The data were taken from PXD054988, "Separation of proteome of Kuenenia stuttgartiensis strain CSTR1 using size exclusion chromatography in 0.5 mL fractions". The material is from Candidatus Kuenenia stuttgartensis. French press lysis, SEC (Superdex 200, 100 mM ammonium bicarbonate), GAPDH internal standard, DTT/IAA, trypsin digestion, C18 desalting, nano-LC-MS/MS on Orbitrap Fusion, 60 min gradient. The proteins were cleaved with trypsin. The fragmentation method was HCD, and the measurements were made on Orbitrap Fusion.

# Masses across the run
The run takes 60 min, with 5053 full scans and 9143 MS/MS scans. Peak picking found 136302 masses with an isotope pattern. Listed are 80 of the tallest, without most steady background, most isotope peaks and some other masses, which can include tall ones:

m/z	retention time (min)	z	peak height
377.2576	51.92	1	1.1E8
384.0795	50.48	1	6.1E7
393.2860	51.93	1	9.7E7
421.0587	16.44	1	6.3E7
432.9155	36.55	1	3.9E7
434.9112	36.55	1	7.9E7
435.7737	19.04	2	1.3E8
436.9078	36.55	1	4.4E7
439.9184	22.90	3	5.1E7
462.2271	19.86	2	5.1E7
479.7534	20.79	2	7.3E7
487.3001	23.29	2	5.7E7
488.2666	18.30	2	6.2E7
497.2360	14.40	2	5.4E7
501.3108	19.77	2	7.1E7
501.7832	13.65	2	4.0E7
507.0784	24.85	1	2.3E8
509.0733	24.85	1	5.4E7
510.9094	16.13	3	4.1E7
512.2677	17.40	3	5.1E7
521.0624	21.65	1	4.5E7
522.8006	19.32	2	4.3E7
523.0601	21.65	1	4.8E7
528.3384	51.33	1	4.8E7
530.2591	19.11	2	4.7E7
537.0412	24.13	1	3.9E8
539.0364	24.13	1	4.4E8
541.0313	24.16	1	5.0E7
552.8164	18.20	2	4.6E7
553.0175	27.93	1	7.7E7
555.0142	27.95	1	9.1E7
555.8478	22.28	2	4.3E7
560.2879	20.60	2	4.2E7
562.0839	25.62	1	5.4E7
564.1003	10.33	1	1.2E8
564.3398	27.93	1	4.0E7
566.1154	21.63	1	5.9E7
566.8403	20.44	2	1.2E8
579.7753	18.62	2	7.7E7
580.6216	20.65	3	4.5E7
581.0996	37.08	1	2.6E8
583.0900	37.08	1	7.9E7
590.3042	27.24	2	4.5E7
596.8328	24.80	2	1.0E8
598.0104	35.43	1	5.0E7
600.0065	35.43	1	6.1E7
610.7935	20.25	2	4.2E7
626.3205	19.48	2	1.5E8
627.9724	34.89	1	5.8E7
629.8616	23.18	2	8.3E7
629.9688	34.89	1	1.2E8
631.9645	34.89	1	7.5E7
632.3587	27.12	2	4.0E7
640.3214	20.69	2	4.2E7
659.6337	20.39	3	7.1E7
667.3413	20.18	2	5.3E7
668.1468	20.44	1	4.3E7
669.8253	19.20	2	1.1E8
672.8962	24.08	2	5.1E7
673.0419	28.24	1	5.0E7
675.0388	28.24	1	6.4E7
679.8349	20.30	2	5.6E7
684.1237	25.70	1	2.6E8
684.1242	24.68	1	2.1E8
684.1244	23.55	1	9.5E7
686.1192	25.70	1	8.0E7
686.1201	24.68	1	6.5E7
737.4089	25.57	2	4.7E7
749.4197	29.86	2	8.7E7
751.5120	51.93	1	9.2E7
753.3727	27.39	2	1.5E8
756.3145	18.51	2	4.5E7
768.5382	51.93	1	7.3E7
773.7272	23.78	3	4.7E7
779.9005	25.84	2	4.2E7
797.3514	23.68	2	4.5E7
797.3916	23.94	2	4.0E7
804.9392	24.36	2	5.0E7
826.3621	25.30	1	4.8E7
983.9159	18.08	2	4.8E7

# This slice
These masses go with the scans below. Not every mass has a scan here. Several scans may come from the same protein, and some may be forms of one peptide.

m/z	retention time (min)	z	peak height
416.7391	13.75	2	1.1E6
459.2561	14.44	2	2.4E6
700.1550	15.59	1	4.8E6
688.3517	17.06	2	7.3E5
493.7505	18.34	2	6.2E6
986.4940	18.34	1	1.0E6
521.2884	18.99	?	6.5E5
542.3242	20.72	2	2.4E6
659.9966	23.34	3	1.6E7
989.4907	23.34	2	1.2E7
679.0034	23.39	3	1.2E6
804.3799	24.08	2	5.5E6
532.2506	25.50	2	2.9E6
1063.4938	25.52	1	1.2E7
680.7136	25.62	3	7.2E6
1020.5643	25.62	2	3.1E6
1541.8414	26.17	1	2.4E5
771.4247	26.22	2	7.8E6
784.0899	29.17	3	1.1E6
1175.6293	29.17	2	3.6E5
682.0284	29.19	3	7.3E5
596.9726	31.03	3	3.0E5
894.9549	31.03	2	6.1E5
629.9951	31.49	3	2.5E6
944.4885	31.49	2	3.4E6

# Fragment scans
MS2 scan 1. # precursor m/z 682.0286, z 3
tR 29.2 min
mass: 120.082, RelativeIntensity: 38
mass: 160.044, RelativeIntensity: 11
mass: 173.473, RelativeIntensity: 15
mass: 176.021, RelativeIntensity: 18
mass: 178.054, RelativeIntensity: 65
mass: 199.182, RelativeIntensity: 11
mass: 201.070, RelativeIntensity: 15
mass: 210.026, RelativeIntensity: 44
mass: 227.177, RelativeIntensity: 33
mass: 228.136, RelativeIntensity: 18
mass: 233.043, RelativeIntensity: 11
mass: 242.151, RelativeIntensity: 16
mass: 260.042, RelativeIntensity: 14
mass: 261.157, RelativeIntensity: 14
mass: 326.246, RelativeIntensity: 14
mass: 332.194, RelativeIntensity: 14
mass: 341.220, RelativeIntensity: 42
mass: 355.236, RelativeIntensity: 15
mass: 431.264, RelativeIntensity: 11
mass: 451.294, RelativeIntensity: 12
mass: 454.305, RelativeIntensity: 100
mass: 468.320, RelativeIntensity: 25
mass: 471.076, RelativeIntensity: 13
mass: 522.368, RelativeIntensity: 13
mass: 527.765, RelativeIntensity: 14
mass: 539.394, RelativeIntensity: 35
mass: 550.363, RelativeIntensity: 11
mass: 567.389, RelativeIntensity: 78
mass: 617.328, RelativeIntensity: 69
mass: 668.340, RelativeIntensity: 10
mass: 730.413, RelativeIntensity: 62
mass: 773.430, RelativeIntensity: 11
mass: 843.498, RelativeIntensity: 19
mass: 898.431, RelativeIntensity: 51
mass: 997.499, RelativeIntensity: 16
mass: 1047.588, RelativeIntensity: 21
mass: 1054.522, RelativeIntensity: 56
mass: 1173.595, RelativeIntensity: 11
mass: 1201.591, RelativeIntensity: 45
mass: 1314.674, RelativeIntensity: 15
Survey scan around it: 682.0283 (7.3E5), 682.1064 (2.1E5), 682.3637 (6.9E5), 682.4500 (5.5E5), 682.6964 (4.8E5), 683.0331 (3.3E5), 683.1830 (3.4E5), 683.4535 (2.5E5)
Annotation:
y2 +NK 261.157
y3 +A 332.194
y4 +V 431.264
y6 +GE 617.328
y7 +I 730.413
y8 +I 843.498
y10 +GF 1047.588
b6 668.340
b8 +TE 898.431
b9 +V 997.499
b10 +G 1054.522
b10++ 527.765
b11 +F 1201.591
b12 +I 1314.674
a11 1173.595
int. II-CO 199.182
int. II 227.177
imm(F) 120.082
Likeliest peptide: RVGPEETEVGFIIGEVANK
ID confidence: almost certain, 99%
From: Ribose-phosphate pyrophosphokinase (PrsA, Q1Q7H2, Kuenenia stuttgartiensis)

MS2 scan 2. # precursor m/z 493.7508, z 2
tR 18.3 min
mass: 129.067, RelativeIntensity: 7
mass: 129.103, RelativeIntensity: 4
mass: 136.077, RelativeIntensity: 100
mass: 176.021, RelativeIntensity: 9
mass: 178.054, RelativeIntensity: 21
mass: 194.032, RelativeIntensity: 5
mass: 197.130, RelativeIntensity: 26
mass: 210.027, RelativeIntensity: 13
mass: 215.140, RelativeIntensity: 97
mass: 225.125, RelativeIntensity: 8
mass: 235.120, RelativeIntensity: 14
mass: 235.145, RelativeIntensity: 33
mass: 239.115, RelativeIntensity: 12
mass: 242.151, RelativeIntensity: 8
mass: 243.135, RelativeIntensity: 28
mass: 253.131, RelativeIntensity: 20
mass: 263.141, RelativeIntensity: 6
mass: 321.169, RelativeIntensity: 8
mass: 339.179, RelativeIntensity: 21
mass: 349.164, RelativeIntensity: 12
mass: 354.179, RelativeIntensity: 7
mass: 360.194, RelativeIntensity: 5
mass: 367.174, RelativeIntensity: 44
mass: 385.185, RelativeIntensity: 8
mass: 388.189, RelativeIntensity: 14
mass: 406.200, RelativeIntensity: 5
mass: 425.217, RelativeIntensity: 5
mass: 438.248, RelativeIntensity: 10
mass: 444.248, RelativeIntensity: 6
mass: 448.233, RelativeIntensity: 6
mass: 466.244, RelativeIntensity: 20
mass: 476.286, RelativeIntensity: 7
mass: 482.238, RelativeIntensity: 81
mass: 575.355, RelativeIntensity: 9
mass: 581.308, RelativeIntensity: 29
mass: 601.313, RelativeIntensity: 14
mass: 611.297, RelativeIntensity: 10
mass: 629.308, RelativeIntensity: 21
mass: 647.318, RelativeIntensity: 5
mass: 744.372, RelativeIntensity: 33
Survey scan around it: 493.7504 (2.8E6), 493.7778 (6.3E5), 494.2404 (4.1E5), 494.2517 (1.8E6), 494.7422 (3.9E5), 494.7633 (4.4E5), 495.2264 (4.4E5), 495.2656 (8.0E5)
Annotation:
y2 +HP 253.131
y3 +T 354.179
y4 +A 425.217
y5 +G 482.238
y6 +V 581.308
y7 +Y 744.372
b2 +EI 243.135
b3 +Y 406.200
y2-H2O 235.120
b2-H2O 225.125
b3-H2O 388.189
a2 215.140
int. GA 129.067
int. YV-CO 235.145
int. TH 239.115
int. YV 263.141
int. GATH 367.174
imm(Y) 136.077
Likeliest peptide: EIYVGATHP
ID confidence: almost certain, 99%
From: Ribose-phosphate pyrophosphokinase (PrsA, Q1Q7H2, Kuenenia stuttgartiensis)

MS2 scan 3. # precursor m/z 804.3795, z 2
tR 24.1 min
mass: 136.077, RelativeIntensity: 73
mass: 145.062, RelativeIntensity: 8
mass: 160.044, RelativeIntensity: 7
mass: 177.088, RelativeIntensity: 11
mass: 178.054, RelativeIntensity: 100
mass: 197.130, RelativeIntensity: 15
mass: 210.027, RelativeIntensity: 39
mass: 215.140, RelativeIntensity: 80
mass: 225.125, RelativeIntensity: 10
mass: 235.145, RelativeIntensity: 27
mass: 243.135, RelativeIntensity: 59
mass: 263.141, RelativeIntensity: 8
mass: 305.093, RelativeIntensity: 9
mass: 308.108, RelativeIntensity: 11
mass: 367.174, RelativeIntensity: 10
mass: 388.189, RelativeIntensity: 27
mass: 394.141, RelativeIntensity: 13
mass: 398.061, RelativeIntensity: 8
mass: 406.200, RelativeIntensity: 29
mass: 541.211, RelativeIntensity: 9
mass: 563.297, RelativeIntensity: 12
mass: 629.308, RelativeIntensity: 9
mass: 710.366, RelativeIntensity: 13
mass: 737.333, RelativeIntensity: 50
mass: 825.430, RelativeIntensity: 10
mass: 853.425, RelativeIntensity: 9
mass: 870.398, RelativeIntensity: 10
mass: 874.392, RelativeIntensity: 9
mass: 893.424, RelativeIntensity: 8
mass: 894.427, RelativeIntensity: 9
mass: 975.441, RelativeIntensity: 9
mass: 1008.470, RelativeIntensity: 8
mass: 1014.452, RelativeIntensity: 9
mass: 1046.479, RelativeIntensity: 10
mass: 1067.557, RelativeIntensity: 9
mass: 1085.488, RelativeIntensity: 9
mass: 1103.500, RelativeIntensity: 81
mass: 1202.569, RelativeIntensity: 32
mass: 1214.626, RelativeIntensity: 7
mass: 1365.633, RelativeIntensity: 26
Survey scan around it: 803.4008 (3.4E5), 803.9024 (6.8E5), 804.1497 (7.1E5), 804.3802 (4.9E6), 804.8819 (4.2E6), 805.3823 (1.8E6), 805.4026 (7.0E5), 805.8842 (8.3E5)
Against scan 2, this peptide measures about 621.26 Da heavier. The peaks in common include that scan's b2 and b3. Shifted by that mass: scan 2's y2 to 874.392 (y8 here), y3 to 975.441 (y9 here), y4 to 1046.479 (y10 here), y5 to 1103.500 (y11 here), y6 to 1202.569 (y12 here).
Annotation:
y2 +SA 177.088
y4 +C(+57.02)G 394.141
y5 +F 541.211
y7 +PV 737.333
y8 +H 874.392
y9 +T 975.441
y10 +A 1046.479
y11 +G 1103.500
y12 +V 1202.569
y13 +Y 1365.633
b2 +EI 243.135
b3 +Y 406.200
b10 1067.557
b11 +F 1214.626
y11-H2O 1085.488
b2-H2O 225.125
b3-H2O 388.189
b8-H2O 853.425
a2 215.140
int. GS 145.062
int. PV 197.130
int. YV-CO 235.145
int. YV 263.141
int. C(+57.02)GS 305.093
int. FC(+57.02) 308.108
int. GATH 367.174
imm(Y) 136.077
Likeliest peptide: EIYVGATHPVFC(+57.02)GSA
ID confidence: almost certain, 99%
From: Ribose-phosphate pyrophosphokinase (PrsA, Q1Q7H2, Kuenenia stuttgartiensis)

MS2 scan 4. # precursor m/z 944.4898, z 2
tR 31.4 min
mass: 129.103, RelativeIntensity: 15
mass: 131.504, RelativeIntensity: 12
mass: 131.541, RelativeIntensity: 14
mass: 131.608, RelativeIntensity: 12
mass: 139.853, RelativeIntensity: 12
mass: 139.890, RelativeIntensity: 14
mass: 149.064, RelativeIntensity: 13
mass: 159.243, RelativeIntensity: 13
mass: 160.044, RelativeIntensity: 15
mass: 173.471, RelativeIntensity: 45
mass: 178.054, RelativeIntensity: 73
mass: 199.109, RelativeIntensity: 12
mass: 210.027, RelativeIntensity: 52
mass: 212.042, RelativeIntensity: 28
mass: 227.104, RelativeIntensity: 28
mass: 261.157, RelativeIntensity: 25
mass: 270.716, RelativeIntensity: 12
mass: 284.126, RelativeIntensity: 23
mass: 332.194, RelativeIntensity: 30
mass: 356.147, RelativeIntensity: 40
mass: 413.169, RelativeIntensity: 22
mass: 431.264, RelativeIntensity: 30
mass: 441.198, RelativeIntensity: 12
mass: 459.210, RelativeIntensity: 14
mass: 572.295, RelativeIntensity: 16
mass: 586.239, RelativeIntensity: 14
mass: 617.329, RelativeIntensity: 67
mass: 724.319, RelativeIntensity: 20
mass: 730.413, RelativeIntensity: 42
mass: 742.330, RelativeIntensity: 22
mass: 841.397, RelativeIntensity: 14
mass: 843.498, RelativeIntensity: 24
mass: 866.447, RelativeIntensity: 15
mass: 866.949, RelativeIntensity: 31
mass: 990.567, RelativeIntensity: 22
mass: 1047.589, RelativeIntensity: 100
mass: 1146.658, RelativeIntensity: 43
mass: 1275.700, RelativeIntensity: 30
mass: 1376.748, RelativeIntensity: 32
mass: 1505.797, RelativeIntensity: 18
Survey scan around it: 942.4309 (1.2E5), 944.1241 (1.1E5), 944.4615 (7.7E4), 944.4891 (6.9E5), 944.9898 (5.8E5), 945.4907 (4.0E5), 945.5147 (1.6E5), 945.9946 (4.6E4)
Compared with scan 1, this peptide measures about 156.10 Da lighter. Recurring here: that scan's y2, y3, y4, y6, y7, y8 and y10. Moved by the same mass: that scan's b8 to 742.330 (b7 here), b9 to 841.397 (b8 here).
Annotation:
y2 +NK 261.157
y3 +A 332.194
y4 +V 431.264
y6 +GE 617.329
y7 +I 730.413
y8 +I 843.498
y9 +F 990.567
y10 +G 1047.589
y11 +V 1146.658
y12 +E 1275.700
y13 +T 1376.748
y14 +E 1505.797
y16++ +PE 866.447
b7 742.330
b8 +V 841.397
b7-H2O 724.319
a2 129.103
int. PE-CO 199.109
int. PE 227.104
int. GPE 284.126
int. PEE 356.147
int. GPEE 413.169
int. ETEV 459.210
int. PEETE 586.239
Likeliest peptide: VGPEETEVGFIIGEVANK
ID confidence: almost certain, 99%
From: Ribose-phosphate pyrophosphokinase (PrsA, Q1Q7H2, Kuenenia stuttgartiensis)

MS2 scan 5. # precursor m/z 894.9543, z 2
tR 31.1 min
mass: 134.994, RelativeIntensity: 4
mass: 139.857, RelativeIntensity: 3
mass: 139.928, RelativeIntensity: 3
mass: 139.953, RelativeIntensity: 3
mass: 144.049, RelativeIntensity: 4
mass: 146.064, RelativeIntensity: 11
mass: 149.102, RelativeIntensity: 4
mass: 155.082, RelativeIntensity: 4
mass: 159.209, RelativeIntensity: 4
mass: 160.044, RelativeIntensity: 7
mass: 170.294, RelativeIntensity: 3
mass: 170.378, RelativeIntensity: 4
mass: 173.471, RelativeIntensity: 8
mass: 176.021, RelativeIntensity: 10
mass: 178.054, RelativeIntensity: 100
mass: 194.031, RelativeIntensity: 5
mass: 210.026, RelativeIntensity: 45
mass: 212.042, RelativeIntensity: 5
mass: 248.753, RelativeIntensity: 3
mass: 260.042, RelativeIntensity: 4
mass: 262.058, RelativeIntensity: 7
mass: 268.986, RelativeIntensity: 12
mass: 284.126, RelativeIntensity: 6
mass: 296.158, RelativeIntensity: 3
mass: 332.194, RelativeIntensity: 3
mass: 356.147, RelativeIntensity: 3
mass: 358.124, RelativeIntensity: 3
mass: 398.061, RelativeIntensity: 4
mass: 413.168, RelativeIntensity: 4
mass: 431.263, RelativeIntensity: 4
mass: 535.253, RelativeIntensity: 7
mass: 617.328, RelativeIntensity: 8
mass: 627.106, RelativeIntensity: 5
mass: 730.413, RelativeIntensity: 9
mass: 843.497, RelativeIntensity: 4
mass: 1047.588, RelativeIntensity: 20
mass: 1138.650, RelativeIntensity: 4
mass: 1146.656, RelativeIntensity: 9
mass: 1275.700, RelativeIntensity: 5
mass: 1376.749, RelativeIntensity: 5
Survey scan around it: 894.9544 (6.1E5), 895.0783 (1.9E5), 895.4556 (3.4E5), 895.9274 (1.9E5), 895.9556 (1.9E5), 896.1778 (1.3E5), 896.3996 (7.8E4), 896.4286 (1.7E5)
Against scan 4, this peptide measures about 99.07 Da lighter. The peaks in common include scan 4's y4, y6, y7, y8, y10, y11, y12 and y13.
Annotation:
y3 +ANK 332.194
y4 +V 431.263
y6 +GE 617.328
y7 +I 730.413
y8 +I 843.497
y10 +GF 1047.588
y11 +V 1146.656
y12 +E 1275.700
y13 +T 1376.749
b2 +GP 155.082
b3 +E 284.126
b4 +E 413.168
int. PEE 356.147
Likeliest peptide: GPEETEVGFIIGEVANK
ID confidence: almost certain, 99%
From: Ribose-phosphate pyrophosphokinase (PrsA, Q1Q7H2, Kuenenia stuttgartiensis)

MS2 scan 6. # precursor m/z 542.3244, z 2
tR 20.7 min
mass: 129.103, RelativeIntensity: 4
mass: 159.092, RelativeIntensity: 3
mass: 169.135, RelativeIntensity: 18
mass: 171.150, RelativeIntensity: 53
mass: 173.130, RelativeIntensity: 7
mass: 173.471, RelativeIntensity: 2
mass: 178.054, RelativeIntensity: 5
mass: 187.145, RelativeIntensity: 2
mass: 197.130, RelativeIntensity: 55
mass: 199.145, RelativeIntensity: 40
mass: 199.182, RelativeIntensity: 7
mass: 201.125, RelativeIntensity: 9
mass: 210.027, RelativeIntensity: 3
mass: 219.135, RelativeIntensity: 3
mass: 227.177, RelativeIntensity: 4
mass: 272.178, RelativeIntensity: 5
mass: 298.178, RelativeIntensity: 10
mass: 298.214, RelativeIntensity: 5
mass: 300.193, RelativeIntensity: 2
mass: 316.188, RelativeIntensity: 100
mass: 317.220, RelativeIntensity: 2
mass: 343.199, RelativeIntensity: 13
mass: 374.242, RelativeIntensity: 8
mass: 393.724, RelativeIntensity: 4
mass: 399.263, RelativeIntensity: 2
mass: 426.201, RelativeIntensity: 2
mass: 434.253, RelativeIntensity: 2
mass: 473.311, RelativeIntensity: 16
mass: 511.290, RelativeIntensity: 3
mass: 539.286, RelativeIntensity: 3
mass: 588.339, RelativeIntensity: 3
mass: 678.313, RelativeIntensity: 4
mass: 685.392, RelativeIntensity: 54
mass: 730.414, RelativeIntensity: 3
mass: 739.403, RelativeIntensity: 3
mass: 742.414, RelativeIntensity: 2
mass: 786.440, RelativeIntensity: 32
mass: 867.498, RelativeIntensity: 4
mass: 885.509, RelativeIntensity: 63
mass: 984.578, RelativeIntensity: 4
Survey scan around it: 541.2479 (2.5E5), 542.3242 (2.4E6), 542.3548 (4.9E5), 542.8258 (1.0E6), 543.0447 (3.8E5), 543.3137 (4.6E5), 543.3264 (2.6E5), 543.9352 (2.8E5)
Annotation:
y3 +GIK 317.220
y4 +G 374.242
y5 +V 473.311
y6 +D 588.339
y7 +P 685.392
y7++ 343.199
y8 +T 786.440
y8++ 393.724
y9 +V 885.509
y10 +V 984.578
b2 +VV 199.145
b3 +V 298.214
b4 +T 399.263
y1-H2O 129.103
y3-NH3 300.193
y9-H2O 867.498
y9-H2O++ 434.253
a2 171.150
int. VT-CO 173.130
int. VT 201.125
int. VTP 298.178
int. PDVGG 426.201
int. PDVGGI 539.286
Likeliest peptide: VVVTPDVGGIK
ID confidence: almost certain, 99%
From: Ribose-phosphate pyrophosphokinase (PrsA, Q1Q7H2, Kuenenia stuttgartiensis)

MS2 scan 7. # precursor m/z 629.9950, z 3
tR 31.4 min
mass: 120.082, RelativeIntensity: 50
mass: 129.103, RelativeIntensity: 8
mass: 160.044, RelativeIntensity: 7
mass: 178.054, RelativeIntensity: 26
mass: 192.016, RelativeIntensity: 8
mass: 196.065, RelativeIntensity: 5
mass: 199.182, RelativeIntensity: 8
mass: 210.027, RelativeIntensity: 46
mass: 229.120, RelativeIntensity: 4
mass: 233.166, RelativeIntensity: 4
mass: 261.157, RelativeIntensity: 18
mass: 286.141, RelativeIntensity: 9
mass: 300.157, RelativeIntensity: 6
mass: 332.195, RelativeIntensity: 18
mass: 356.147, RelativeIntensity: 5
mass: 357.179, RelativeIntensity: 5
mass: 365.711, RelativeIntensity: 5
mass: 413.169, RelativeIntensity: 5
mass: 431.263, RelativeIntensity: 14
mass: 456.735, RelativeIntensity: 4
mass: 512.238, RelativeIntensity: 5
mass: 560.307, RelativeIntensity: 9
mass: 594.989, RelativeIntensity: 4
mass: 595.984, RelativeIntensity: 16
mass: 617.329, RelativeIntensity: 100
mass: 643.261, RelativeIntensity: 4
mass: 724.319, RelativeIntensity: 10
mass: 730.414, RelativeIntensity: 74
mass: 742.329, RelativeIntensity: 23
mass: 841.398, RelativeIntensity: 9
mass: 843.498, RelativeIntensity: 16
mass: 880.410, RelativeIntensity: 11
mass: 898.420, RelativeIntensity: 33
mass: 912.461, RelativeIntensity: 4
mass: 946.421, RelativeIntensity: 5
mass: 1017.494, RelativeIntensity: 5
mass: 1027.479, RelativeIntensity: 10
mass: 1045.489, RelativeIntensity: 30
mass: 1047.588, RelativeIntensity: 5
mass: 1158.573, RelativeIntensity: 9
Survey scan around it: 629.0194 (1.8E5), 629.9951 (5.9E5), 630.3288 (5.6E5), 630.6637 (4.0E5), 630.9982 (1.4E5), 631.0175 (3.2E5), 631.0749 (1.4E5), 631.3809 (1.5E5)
The same neutral mass as scan 4, at another charge and at about the same time. Recurring here: that scan's b8, y2, y3, y4, y6, y7, y8 and y10.
Annotation:
y2 +NK 261.157
y3 +A 332.195
y4 +V 431.263
y5 +E 560.307
y6 +G 617.329
y7 +I 730.414
y7++ 365.711
y8 +I 843.498
y10 +GF 1047.588
b5 512.238
b7 +TE 742.329
b8 +V 841.398
b9 +G 898.420
b10 +F 1045.489
b11 +I 1158.573
b7-H2O 724.319
b9-H2O 880.410
b10-H2O 1027.479
a2 129.103
a10 1017.494
int. EV 229.120
int. EVG 286.141
int. IGE 300.157
int. PEE 356.147
int. GEVA 357.179
int. GPEE 413.169
imm(F) 120.082
Likeliest peptide: VGPEETEVGFIIGEVANK
ID confidence: almost certain, 99%
From: Ribose-phosphate pyrophosphokinase (PrsA, Q1Q7H2, Kuenenia stuttgartiensis)

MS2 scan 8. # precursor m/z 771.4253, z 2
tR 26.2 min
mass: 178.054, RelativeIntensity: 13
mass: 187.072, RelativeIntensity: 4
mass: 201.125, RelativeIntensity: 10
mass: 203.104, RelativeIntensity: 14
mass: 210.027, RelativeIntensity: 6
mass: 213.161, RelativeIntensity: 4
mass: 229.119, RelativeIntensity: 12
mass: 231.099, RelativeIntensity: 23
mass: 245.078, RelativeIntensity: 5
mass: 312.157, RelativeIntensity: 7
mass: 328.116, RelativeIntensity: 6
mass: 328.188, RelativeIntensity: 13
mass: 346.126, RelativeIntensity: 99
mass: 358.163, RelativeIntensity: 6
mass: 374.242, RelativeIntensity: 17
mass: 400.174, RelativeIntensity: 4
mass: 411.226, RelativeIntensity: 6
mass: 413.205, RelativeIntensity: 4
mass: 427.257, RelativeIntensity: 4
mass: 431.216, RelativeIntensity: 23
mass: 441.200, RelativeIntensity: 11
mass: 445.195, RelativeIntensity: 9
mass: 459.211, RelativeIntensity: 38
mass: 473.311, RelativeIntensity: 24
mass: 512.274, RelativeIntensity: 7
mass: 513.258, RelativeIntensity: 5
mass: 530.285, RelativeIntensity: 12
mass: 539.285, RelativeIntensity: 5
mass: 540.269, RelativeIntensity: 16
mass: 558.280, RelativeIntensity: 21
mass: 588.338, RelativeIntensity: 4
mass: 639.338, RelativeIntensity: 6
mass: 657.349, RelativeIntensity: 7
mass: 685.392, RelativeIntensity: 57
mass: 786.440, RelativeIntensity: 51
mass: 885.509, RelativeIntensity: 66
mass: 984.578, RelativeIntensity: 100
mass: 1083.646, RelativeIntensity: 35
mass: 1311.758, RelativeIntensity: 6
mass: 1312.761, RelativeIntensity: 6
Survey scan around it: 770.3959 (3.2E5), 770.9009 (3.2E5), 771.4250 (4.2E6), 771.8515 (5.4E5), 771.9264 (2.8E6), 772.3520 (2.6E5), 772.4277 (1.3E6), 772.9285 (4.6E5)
Compared with scan 6, the neutral mass is about 458.20 Da heavier. Recurring here: scan 6's y4, y5, y6, y7, y8, y9 and y10. Shifted by that mass: scan 6's b2 to 657.349 (b6 here).
Annotation:
y4 374.242
y5 +V 473.311
y6 +D 588.338
y7 +P 685.392
y8 +T 786.440
y9 +V 885.509
y10 +V 984.578
y11 +V 1083.646
y13 +DL 1311.758
b2 +TE 231.099
b3 +D 346.126
b4 +L 459.211
b5 +V 558.280
b6 +V 657.349
b3-H2O 328.116
b4-H2O 441.200
b5-H2O 540.269
b6-H2O 639.338
a2 203.104
a4 431.216
a5 530.285
int. VT 201.125
int. LV 213.161
int. DL 229.119
int. ED 245.078
int. PDV 312.157
int. DLV 328.188
int. EDL 358.163
int. VTPD 413.205
int. DLVV 427.257
int. PDVGGI 539.285
y13 iso1 1312.761
Likeliest peptide: TEDLVVVTPDVGGIK
ID confidence: almost certain, 99%
From: Ribose-phosphate pyrophosphokinase (PrsA, Q1Q7H2, Kuenenia stuttgartiensis)

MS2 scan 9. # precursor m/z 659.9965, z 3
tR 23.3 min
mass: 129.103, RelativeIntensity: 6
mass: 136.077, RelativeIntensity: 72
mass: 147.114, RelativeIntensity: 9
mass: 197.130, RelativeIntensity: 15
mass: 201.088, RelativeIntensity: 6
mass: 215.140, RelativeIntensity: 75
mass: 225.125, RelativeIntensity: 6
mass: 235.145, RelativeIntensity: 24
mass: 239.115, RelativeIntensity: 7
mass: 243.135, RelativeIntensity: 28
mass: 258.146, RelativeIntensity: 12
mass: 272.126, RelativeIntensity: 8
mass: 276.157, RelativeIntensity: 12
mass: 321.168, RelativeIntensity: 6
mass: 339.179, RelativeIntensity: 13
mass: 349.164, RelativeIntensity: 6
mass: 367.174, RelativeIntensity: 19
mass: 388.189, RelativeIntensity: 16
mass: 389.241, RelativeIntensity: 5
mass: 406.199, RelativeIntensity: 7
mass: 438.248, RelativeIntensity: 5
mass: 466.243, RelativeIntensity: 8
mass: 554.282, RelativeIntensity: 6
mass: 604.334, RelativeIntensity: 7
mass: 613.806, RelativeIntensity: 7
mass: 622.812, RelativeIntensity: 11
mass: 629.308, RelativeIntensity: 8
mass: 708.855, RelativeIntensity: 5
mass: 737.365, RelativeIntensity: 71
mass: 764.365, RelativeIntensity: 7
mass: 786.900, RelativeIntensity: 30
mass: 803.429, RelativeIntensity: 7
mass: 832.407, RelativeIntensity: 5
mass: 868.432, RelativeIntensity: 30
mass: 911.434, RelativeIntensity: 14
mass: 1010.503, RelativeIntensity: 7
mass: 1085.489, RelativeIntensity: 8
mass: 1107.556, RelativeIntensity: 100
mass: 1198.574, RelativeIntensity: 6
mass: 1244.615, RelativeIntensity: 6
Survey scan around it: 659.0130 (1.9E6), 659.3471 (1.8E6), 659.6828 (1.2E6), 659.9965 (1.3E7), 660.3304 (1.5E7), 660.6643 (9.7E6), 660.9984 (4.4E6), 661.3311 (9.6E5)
Compared with scan 3, the neutral mass is about 370.22 Da heavier. Recurring here: that scan's b2 and b3. Moved by the same mass: scan 3's y4 to 764.365 (y7 here), y5 to 911.434 (y8 here), y7 to 1107.556 (y10 here), y8 to 1244.615 (y11 here).
Annotation:
y1 +K 147.114
y2 +E 276.157
y3 +I 389.241
y6 +GSA 604.334
y7 +C(+57.02) 764.365
y8 +F 911.434
y9 +V 1010.503
y10 +P 1107.556
y10++ 554.282
y11 +H 1244.615
y11++ 622.812
y13++ +AT 708.855
y14++ +G 737.365
y15++ +V 786.900
y16++ +Y 868.432
b2 +EI 243.135
b3 +Y 406.199
y1-H2O 129.103
y2-H2O 258.146
y11-H2O++ 613.806
b2-H2O 225.125
b3-H2O 388.189
a2 215.140
int. PV 197.130
int. TH 239.115
int. GATH 367.174
imm(Y) 136.077
Likeliest peptide: EIYVGATHPVFC(+57.02)GSAIEK
ID confidence: almost certain, 99%
From: Ribose-phosphate pyrophosphokinase (PrsA, Q1Q7H2, Kuenenia stuttgartiensis)

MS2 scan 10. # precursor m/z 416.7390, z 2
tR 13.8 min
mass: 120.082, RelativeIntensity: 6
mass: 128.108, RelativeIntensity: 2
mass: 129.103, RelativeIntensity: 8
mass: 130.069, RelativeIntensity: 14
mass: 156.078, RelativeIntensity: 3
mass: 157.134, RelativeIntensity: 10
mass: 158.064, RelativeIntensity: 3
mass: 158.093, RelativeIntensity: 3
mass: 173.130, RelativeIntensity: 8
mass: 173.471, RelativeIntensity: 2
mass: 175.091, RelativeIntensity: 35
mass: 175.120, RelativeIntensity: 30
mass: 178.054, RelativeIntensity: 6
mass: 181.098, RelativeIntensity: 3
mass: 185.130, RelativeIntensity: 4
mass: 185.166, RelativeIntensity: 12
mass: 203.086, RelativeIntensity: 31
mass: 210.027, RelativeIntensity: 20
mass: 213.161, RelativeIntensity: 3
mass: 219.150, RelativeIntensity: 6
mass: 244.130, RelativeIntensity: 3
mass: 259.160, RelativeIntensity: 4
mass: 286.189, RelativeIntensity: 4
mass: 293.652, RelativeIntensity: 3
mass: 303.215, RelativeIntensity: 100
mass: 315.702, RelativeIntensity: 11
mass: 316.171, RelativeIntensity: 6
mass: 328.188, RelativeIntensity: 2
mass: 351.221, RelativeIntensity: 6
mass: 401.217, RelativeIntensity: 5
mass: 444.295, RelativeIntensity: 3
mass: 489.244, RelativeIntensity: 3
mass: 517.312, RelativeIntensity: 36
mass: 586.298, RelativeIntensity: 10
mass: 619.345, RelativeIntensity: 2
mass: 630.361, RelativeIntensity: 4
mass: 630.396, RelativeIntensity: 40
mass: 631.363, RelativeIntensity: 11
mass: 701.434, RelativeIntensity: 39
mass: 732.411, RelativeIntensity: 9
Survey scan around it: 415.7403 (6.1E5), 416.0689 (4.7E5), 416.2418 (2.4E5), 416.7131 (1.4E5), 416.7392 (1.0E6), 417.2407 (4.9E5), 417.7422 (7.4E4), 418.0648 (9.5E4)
Annotation:
y1 +R 175.120
y2 +K 303.215
y4 +VD 517.312
y4++ 259.160
y5 +I 630.396
y5++ 315.702
y6 +A 701.434
y6++ 351.221
b2 +MA 203.086
b3 +I 316.171
y1-NH3 158.093
y2-NH3 286.189
y3-NH3 401.217
a2 175.091
int. AI-CO 157.134
int. AI 185.130
int. IV-CO 185.166
int. IV 213.161
int. DK 244.130
int. IVD 328.188
Likeliest peptide: MAIVDKR
ID confidence: highly likely, 95%
From: Ribose-phosphate pyrophosphokinase (PrsA, Q1Q7H2, Kuenenia stuttgartiensis)

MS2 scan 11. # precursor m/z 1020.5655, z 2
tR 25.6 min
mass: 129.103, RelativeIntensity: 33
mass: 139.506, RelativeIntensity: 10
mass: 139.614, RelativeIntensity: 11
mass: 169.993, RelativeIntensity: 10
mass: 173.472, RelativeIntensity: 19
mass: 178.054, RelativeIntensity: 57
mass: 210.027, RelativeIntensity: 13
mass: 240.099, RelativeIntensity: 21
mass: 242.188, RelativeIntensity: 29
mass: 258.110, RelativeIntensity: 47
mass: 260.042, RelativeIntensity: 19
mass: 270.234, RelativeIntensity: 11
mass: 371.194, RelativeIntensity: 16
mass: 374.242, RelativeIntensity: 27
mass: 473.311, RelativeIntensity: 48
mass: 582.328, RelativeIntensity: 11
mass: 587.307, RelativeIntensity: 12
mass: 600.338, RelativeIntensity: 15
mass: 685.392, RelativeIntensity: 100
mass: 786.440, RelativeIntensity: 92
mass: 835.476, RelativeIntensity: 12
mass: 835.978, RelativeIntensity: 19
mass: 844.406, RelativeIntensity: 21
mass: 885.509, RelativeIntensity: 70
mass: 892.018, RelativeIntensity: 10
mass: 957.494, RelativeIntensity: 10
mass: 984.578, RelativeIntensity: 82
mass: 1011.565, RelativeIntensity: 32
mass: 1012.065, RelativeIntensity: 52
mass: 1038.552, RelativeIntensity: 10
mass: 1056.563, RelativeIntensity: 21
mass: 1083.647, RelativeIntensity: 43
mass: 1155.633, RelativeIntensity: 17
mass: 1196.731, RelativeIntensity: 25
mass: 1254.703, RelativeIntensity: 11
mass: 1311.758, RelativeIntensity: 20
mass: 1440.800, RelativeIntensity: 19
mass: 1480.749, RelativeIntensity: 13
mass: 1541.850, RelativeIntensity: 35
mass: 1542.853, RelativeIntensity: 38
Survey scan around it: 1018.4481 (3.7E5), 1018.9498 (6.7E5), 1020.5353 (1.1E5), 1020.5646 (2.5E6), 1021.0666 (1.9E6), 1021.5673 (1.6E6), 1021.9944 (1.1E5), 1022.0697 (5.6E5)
Relative to scan 8, the neutral mass is about 498.28 Da heavier. Shared peaks include scan 8's y4, y5, y7, y8, y9, y10, y11 and y13. Moved by the same mass: scan 8's b3 to 844.406 (b7 here), b4 to 957.494 (b8 here), b5 to 1056.563 (b9 here), b6 to 1155.633 (b10 here).
Annotation:
y4 374.242
y5 +V 473.311
y7 +PD 685.392
y8 +T 786.440
y9 +V 885.509
y10 +V 984.578
y11 +V 1083.647
y12 +L 1196.731
y13 +D 1311.758
y14 +E 1440.800
y15 +T 1541.850
y16++ +K 835.476
y17++ +L 892.018
b2 +EQ 258.110
b3 +L 371.194
b5 +KT 600.338
b7 +ED 844.406
b8 +L 957.494
b9 +V 1056.563
b10 +V 1155.633
b11 +V 1254.703
y1-H2O 129.103
y2-H2O 242.188
b2-H2O 240.099
b5-H2O 582.328
b9-H2O 1038.552
precursor-H2O++ 1011.565
precursor-NH3++ 1012.065
y16++ iso1 835.978
y15 iso1 1542.853
Likeliest peptide: EQLKTEDLVVVTPDVGGIK
ID confidence: almost certain, 99%
From: Ribose-phosphate pyrophosphokinase (PrsA, Q1Q7H2, Kuenenia stuttgartiensis)

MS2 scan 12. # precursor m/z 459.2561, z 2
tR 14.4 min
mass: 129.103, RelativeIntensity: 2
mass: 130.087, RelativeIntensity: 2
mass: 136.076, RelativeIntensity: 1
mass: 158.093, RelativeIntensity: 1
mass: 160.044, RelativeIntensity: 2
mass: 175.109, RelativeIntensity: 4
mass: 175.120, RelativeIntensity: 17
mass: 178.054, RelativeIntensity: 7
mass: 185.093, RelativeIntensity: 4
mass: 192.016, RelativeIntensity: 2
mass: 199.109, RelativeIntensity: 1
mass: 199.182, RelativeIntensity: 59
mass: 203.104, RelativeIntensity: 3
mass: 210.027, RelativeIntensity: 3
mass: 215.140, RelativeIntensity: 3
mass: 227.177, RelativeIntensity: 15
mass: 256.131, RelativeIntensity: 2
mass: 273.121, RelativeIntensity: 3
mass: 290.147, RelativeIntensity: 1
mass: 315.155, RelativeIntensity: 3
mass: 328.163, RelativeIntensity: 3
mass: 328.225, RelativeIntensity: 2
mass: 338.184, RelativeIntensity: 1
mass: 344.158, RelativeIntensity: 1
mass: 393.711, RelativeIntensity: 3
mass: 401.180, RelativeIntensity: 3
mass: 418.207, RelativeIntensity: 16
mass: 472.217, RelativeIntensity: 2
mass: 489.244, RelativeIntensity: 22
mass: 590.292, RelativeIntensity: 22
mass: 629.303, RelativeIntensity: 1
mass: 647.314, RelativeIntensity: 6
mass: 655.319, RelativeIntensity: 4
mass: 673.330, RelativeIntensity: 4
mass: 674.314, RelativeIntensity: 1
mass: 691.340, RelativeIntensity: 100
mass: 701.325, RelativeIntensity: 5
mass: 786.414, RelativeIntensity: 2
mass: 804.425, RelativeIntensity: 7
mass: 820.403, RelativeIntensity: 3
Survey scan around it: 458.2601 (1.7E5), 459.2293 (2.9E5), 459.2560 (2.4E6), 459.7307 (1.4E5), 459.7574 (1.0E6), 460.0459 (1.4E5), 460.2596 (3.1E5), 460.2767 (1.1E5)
Annotation:
y1 +R 175.120
y2 +D 290.147
y4 +GA 418.207
y5 +A 489.244
y6 +T 590.292
y7 +T 691.340
y8 +I 804.425
b2 +LI 227.177
b3 +T 328.225
y1-NH3 158.093
y2-NH3 273.121
y3-NH3 344.158
y4-NH3 401.180
y5-NH3 472.217
y7-H2O 673.330
y7-NH3 674.314
y8-H2O 786.414
y8-H2O++ 393.711
a2 199.182
int. TT-CO 175.109
int. TT-H2O 185.093
int. TT 203.104
int. IT 215.140
Likeliest peptide: LITTAGADR
ID confidence: almost certain, 99%
From: Ribose-phosphate pyrophosphokinase (PrsA, Q1Q7H2, Kuenenia stuttgartiensis)

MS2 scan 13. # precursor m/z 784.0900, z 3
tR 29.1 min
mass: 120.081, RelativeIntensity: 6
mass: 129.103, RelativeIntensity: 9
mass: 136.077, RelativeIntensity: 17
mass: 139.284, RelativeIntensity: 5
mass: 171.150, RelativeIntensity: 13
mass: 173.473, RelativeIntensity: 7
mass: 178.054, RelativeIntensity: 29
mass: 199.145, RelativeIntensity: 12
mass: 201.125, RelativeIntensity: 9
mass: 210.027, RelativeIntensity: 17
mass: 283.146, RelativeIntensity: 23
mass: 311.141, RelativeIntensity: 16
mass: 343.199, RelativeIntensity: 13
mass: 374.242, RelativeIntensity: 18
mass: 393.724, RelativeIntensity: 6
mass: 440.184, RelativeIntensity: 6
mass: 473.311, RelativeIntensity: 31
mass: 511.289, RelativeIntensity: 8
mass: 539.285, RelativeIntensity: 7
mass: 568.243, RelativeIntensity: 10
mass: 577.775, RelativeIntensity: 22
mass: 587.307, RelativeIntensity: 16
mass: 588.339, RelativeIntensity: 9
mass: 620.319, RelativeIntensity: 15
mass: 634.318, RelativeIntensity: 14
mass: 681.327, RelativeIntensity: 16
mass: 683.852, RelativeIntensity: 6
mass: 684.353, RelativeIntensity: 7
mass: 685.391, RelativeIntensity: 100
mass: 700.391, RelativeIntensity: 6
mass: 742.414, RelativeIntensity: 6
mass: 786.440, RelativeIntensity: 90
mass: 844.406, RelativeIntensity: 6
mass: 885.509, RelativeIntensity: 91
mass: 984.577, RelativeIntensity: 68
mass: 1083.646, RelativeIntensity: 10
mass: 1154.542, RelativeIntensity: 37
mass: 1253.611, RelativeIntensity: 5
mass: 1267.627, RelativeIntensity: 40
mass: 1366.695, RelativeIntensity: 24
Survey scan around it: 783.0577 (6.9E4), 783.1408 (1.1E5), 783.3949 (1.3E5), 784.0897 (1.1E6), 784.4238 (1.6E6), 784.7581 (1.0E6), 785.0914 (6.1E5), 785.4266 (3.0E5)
Relative to scan 11, the neutral mass is about 310.13 Da heavier. Recurring here: scan 11's y4, y5, y7, y8, y9, y10 and y11. Shifted by that mass: that scan's b2 to 568.243 (b4 here), b3 to 681.327 (b5 here), b7 to 1154.542 (b9 here), b8 to 1267.627 (b10 here), b9 to 1366.695 (b11 here).
Annotation:
y4 374.242
y5 +V 473.311
y6 +D 588.339
y7 +P 685.391
y7++ 343.199
y8 +T 786.440
y8++ 393.724
y9 +V 885.509
y10 +V 984.577
y11 +V 1083.646
b2 +YF 311.141
b3 +E 440.184
b4 +Q 568.243
b5 +L 681.327
b9 1154.542
b9++ 577.775
b10 +L 1267.627
b10++ 634.318
b11 +V 1366.695
b11++ 683.852
y1-H2O 129.103
a2 283.146
int. VV-CO 171.150
int. VV 199.145
int. VT 201.125
int. PDVGGI 539.285
imm(F) 120.081
imm(Y) 136.077
b11++ iso1 684.353
Likeliest peptide: YFEQLKTEDLVVVTPDVGGIK
ID confidence: almost certain, 99%
From: Ribose-phosphate pyrophosphokinase (PrsA, Q1Q7H2, Kuenenia stuttgartiensis)

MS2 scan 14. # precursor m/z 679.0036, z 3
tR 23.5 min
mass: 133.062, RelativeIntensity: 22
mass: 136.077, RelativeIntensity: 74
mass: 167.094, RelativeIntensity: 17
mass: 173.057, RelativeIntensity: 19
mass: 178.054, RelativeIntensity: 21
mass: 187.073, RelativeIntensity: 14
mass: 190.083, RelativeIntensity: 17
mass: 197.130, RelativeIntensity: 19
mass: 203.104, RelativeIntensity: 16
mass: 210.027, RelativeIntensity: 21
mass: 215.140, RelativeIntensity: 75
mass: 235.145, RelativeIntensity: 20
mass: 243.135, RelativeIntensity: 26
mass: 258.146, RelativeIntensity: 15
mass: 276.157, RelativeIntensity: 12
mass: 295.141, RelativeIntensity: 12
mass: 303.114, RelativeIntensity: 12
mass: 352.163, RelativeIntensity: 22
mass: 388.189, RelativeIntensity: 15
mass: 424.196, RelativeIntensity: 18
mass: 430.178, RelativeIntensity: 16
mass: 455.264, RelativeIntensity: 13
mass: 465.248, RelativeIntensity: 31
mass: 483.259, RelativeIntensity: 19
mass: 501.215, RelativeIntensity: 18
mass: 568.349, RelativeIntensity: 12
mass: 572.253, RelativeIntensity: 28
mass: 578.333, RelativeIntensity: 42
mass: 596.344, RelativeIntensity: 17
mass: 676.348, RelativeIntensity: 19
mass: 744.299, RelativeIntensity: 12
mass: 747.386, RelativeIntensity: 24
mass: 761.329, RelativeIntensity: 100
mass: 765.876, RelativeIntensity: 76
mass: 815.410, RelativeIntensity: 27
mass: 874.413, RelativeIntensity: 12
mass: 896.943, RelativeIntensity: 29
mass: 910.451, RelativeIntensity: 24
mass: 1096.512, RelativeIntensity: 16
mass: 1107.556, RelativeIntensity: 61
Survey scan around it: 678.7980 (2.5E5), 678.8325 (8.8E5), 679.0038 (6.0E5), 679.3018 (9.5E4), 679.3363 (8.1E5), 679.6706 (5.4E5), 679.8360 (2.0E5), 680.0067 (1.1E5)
Annotation:
y2 +EK 276.157
y10 1107.556
y14++ 765.876
y15++ +V 815.410
y16++ +Y 896.943
b2 +EI 243.135
y2-H2O 258.146
b3-H2O 388.189
b8-H2O 910.451
a2 215.140
int. PV 197.130
int. GATH(+57.02) 424.196
imm(Y) 136.077
Likeliest peptide: EIYVGATH(+57.02)PVFC(+57.02)GSAIEK
ID confidence: less likely, 35%
Other possibilities: something unlisted (more likely than not, 65%)
From: Ribose-phosphate pyrophosphokinase (PrsA, Q1Q7H2, Kuenenia stuttgartiensis), if the peptide is right

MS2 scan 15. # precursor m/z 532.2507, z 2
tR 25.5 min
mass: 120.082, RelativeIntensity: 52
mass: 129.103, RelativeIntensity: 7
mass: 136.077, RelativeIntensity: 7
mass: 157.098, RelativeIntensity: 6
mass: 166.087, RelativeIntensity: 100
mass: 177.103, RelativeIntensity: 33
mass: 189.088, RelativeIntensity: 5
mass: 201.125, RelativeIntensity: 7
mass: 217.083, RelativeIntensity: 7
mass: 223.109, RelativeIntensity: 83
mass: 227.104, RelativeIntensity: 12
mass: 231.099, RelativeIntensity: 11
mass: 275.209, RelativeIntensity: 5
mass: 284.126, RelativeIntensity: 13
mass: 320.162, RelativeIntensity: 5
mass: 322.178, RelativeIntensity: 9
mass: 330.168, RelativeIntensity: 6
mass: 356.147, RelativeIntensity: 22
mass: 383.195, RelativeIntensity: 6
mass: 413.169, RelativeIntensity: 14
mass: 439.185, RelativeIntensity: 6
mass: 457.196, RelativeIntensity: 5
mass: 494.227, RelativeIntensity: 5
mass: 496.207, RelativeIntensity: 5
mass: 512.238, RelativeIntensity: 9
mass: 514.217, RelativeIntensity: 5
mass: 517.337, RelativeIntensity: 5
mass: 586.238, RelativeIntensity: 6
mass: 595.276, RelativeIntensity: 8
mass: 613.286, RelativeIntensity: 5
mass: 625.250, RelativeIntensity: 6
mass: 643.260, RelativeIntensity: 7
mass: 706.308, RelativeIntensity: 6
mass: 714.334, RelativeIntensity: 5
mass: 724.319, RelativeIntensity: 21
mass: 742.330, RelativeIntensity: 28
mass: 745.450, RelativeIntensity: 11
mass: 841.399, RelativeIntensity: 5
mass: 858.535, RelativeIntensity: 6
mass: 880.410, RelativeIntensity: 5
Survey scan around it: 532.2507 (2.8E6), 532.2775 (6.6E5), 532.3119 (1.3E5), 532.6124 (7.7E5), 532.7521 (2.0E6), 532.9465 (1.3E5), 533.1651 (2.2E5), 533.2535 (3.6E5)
Against scan 7, the neutral mass is about 824.48 Da lighter. Shared peaks include that scan's b5, b7 and b8. Shifted by that mass: that scan's y10 to 223.109 (y2 here).
Annotation:
y1 +F 166.087
y2 +G 223.109
y3 +V 322.178
b2 +VG 157.098
b4 +PE 383.195
b5 +E 512.238
b6 +T 613.286
b7 +E 742.330
b8 +V 841.399
b5-H2O 494.227
b6-H2O 595.276
b7-H2O 724.319
b9-H2O 880.410
a2 129.103
a7 714.334
int. PE 227.104
int. ET 231.099
int. GPE 284.126
int. TEV 330.168
int. PEE 356.147
int. GPEE 413.169
int. PEET 457.196
int. PEETE 586.238
imm(F) 120.082
Likeliest peptide: VGPEETEVGF
ID confidence: almost certain, 99%
From: Ribose-phosphate pyrophosphokinase (PrsA, Q1Q7H2, Kuenenia stuttgartiensis)

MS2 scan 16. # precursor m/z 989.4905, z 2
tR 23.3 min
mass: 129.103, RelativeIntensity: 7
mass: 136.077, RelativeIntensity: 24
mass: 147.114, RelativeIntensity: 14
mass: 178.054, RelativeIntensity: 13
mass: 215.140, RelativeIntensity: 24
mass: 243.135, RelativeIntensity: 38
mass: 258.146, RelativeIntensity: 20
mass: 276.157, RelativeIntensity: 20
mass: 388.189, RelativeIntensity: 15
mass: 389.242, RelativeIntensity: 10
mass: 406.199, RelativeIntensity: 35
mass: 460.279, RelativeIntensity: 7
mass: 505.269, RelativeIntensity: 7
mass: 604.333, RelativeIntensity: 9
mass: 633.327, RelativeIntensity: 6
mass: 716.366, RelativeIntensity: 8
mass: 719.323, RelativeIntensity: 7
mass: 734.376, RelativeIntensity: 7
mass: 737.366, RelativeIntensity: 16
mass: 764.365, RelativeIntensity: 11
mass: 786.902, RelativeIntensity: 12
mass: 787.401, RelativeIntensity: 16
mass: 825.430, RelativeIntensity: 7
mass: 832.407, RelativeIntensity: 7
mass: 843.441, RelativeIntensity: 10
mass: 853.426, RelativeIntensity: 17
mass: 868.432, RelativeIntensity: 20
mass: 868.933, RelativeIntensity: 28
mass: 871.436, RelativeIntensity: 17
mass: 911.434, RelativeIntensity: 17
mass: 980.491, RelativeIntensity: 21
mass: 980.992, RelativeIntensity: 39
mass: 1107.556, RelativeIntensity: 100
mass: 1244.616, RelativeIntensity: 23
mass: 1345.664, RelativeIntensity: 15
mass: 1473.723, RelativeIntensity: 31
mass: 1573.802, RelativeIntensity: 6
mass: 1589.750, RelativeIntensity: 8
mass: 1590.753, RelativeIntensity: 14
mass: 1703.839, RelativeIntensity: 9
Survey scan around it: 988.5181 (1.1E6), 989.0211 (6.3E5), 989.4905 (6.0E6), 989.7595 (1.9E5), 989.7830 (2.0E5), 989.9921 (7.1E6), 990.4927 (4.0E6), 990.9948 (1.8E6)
Same neutral mass as scan 9, at another charge and at about the same time. The peaks in common include scan 9's y6, y7, y8, y10, y11, y14++, y15++ and y16++.
Annotation:
y1 +K 147.114
y2 +E 276.157
y3 +I 389.242
y4 +A 460.279
y6 +GS 604.333
y7 +C(+57.02) 764.365
y8 +F 911.434
y10 +PV 1107.556
y11 +H 1244.616
y12 +T 1345.664
y14 +GA 1473.723
y14++ 737.366
y15++ +V 786.902
y16++ +Y 868.432
b2 +EI 243.135
b3 +Y 406.199
b4 +V 505.269
b6 +GA 633.327
b7 +T 734.376
b8 +H 871.436
b15 1589.750
y1-H2O 129.103
y2-H2O 258.146
b3-H2O 388.189
b7-H2O 716.366
b8-H2O 853.426
a2 215.140
a8 843.441
precursor-H2O++ 980.491
precursor-NH3++ 980.992
imm(Y) 136.077
y15++ iso1 787.401
y16++ iso1 868.933
b15 iso1 1590.753
Likeliest peptide: EIYVGATHPVFC(+57.02)GSAIEK
ID confidence: almost certain, 99%
From: Ribose-phosphate pyrophosphokinase (PrsA, Q1Q7H2, Kuenenia stuttgartiensis)

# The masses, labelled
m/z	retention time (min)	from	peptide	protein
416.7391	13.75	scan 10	MAIVDKR	PrsA
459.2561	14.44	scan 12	LITTAGADR	PrsA
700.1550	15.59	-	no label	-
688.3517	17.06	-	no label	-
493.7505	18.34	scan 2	EIYVGATHP	PrsA
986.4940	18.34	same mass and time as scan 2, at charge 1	EIYVGATHP	PrsA
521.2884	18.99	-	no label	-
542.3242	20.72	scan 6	VVVTPDVGGIK	PrsA
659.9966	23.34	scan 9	EIYVGATHPVFC(+57.02)GSAIEK	PrsA
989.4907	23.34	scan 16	EIYVGATHPVFC(+57.02)GSAIEK	PrsA
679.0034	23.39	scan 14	EIYVGATH(+57.02)PVFC(+57.02)GSAIEK (only a guess)	PrsA, if the peptide is right
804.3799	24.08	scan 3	EIYVGATHPVFC(+57.02)GSA	PrsA
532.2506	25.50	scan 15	VGPEETEVGF	PrsA
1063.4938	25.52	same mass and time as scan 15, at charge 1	VGPEETEVGF	PrsA
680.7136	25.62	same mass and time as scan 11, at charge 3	EQLKTEDLVVVTPDVGGIK	PrsA
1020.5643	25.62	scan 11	EQLKTEDLVVVTPDVGGIK	PrsA
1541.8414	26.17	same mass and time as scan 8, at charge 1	TEDLVVVTPDVGGIK	PrsA
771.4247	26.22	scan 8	TEDLVVVTPDVGGIK	PrsA
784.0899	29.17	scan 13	YFEQLKTEDLVVVTPDVGGIK	PrsA
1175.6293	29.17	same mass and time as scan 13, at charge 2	YFEQLKTEDLVVVTPDVGGIK	PrsA
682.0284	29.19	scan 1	RVGPEETEVGFIIGEVANK	PrsA
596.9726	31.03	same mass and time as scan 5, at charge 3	GPEETEVGFIIGEVANK	PrsA
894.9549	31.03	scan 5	GPEETEVGFIIGEVANK	PrsA
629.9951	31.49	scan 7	VGPEETEVGFIIGEVANK	PrsA
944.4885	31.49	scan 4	VGPEETEVGFIIGEVANK	PrsA

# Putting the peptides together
- Scans 1, 2, 3, 4, 5, 6, 7, 8, 9, 10, 11, 12, 13, 15 and 16: 13 peptides of Ribose-phosphate pyrophosphokinase (PrsA, Q1Q7H2, Kuenenia stuttgartiensis). These scans cover residues 124-132, 163-183, 196-221 and 250-267 of its 322 residues. Scan 14 may belong here too.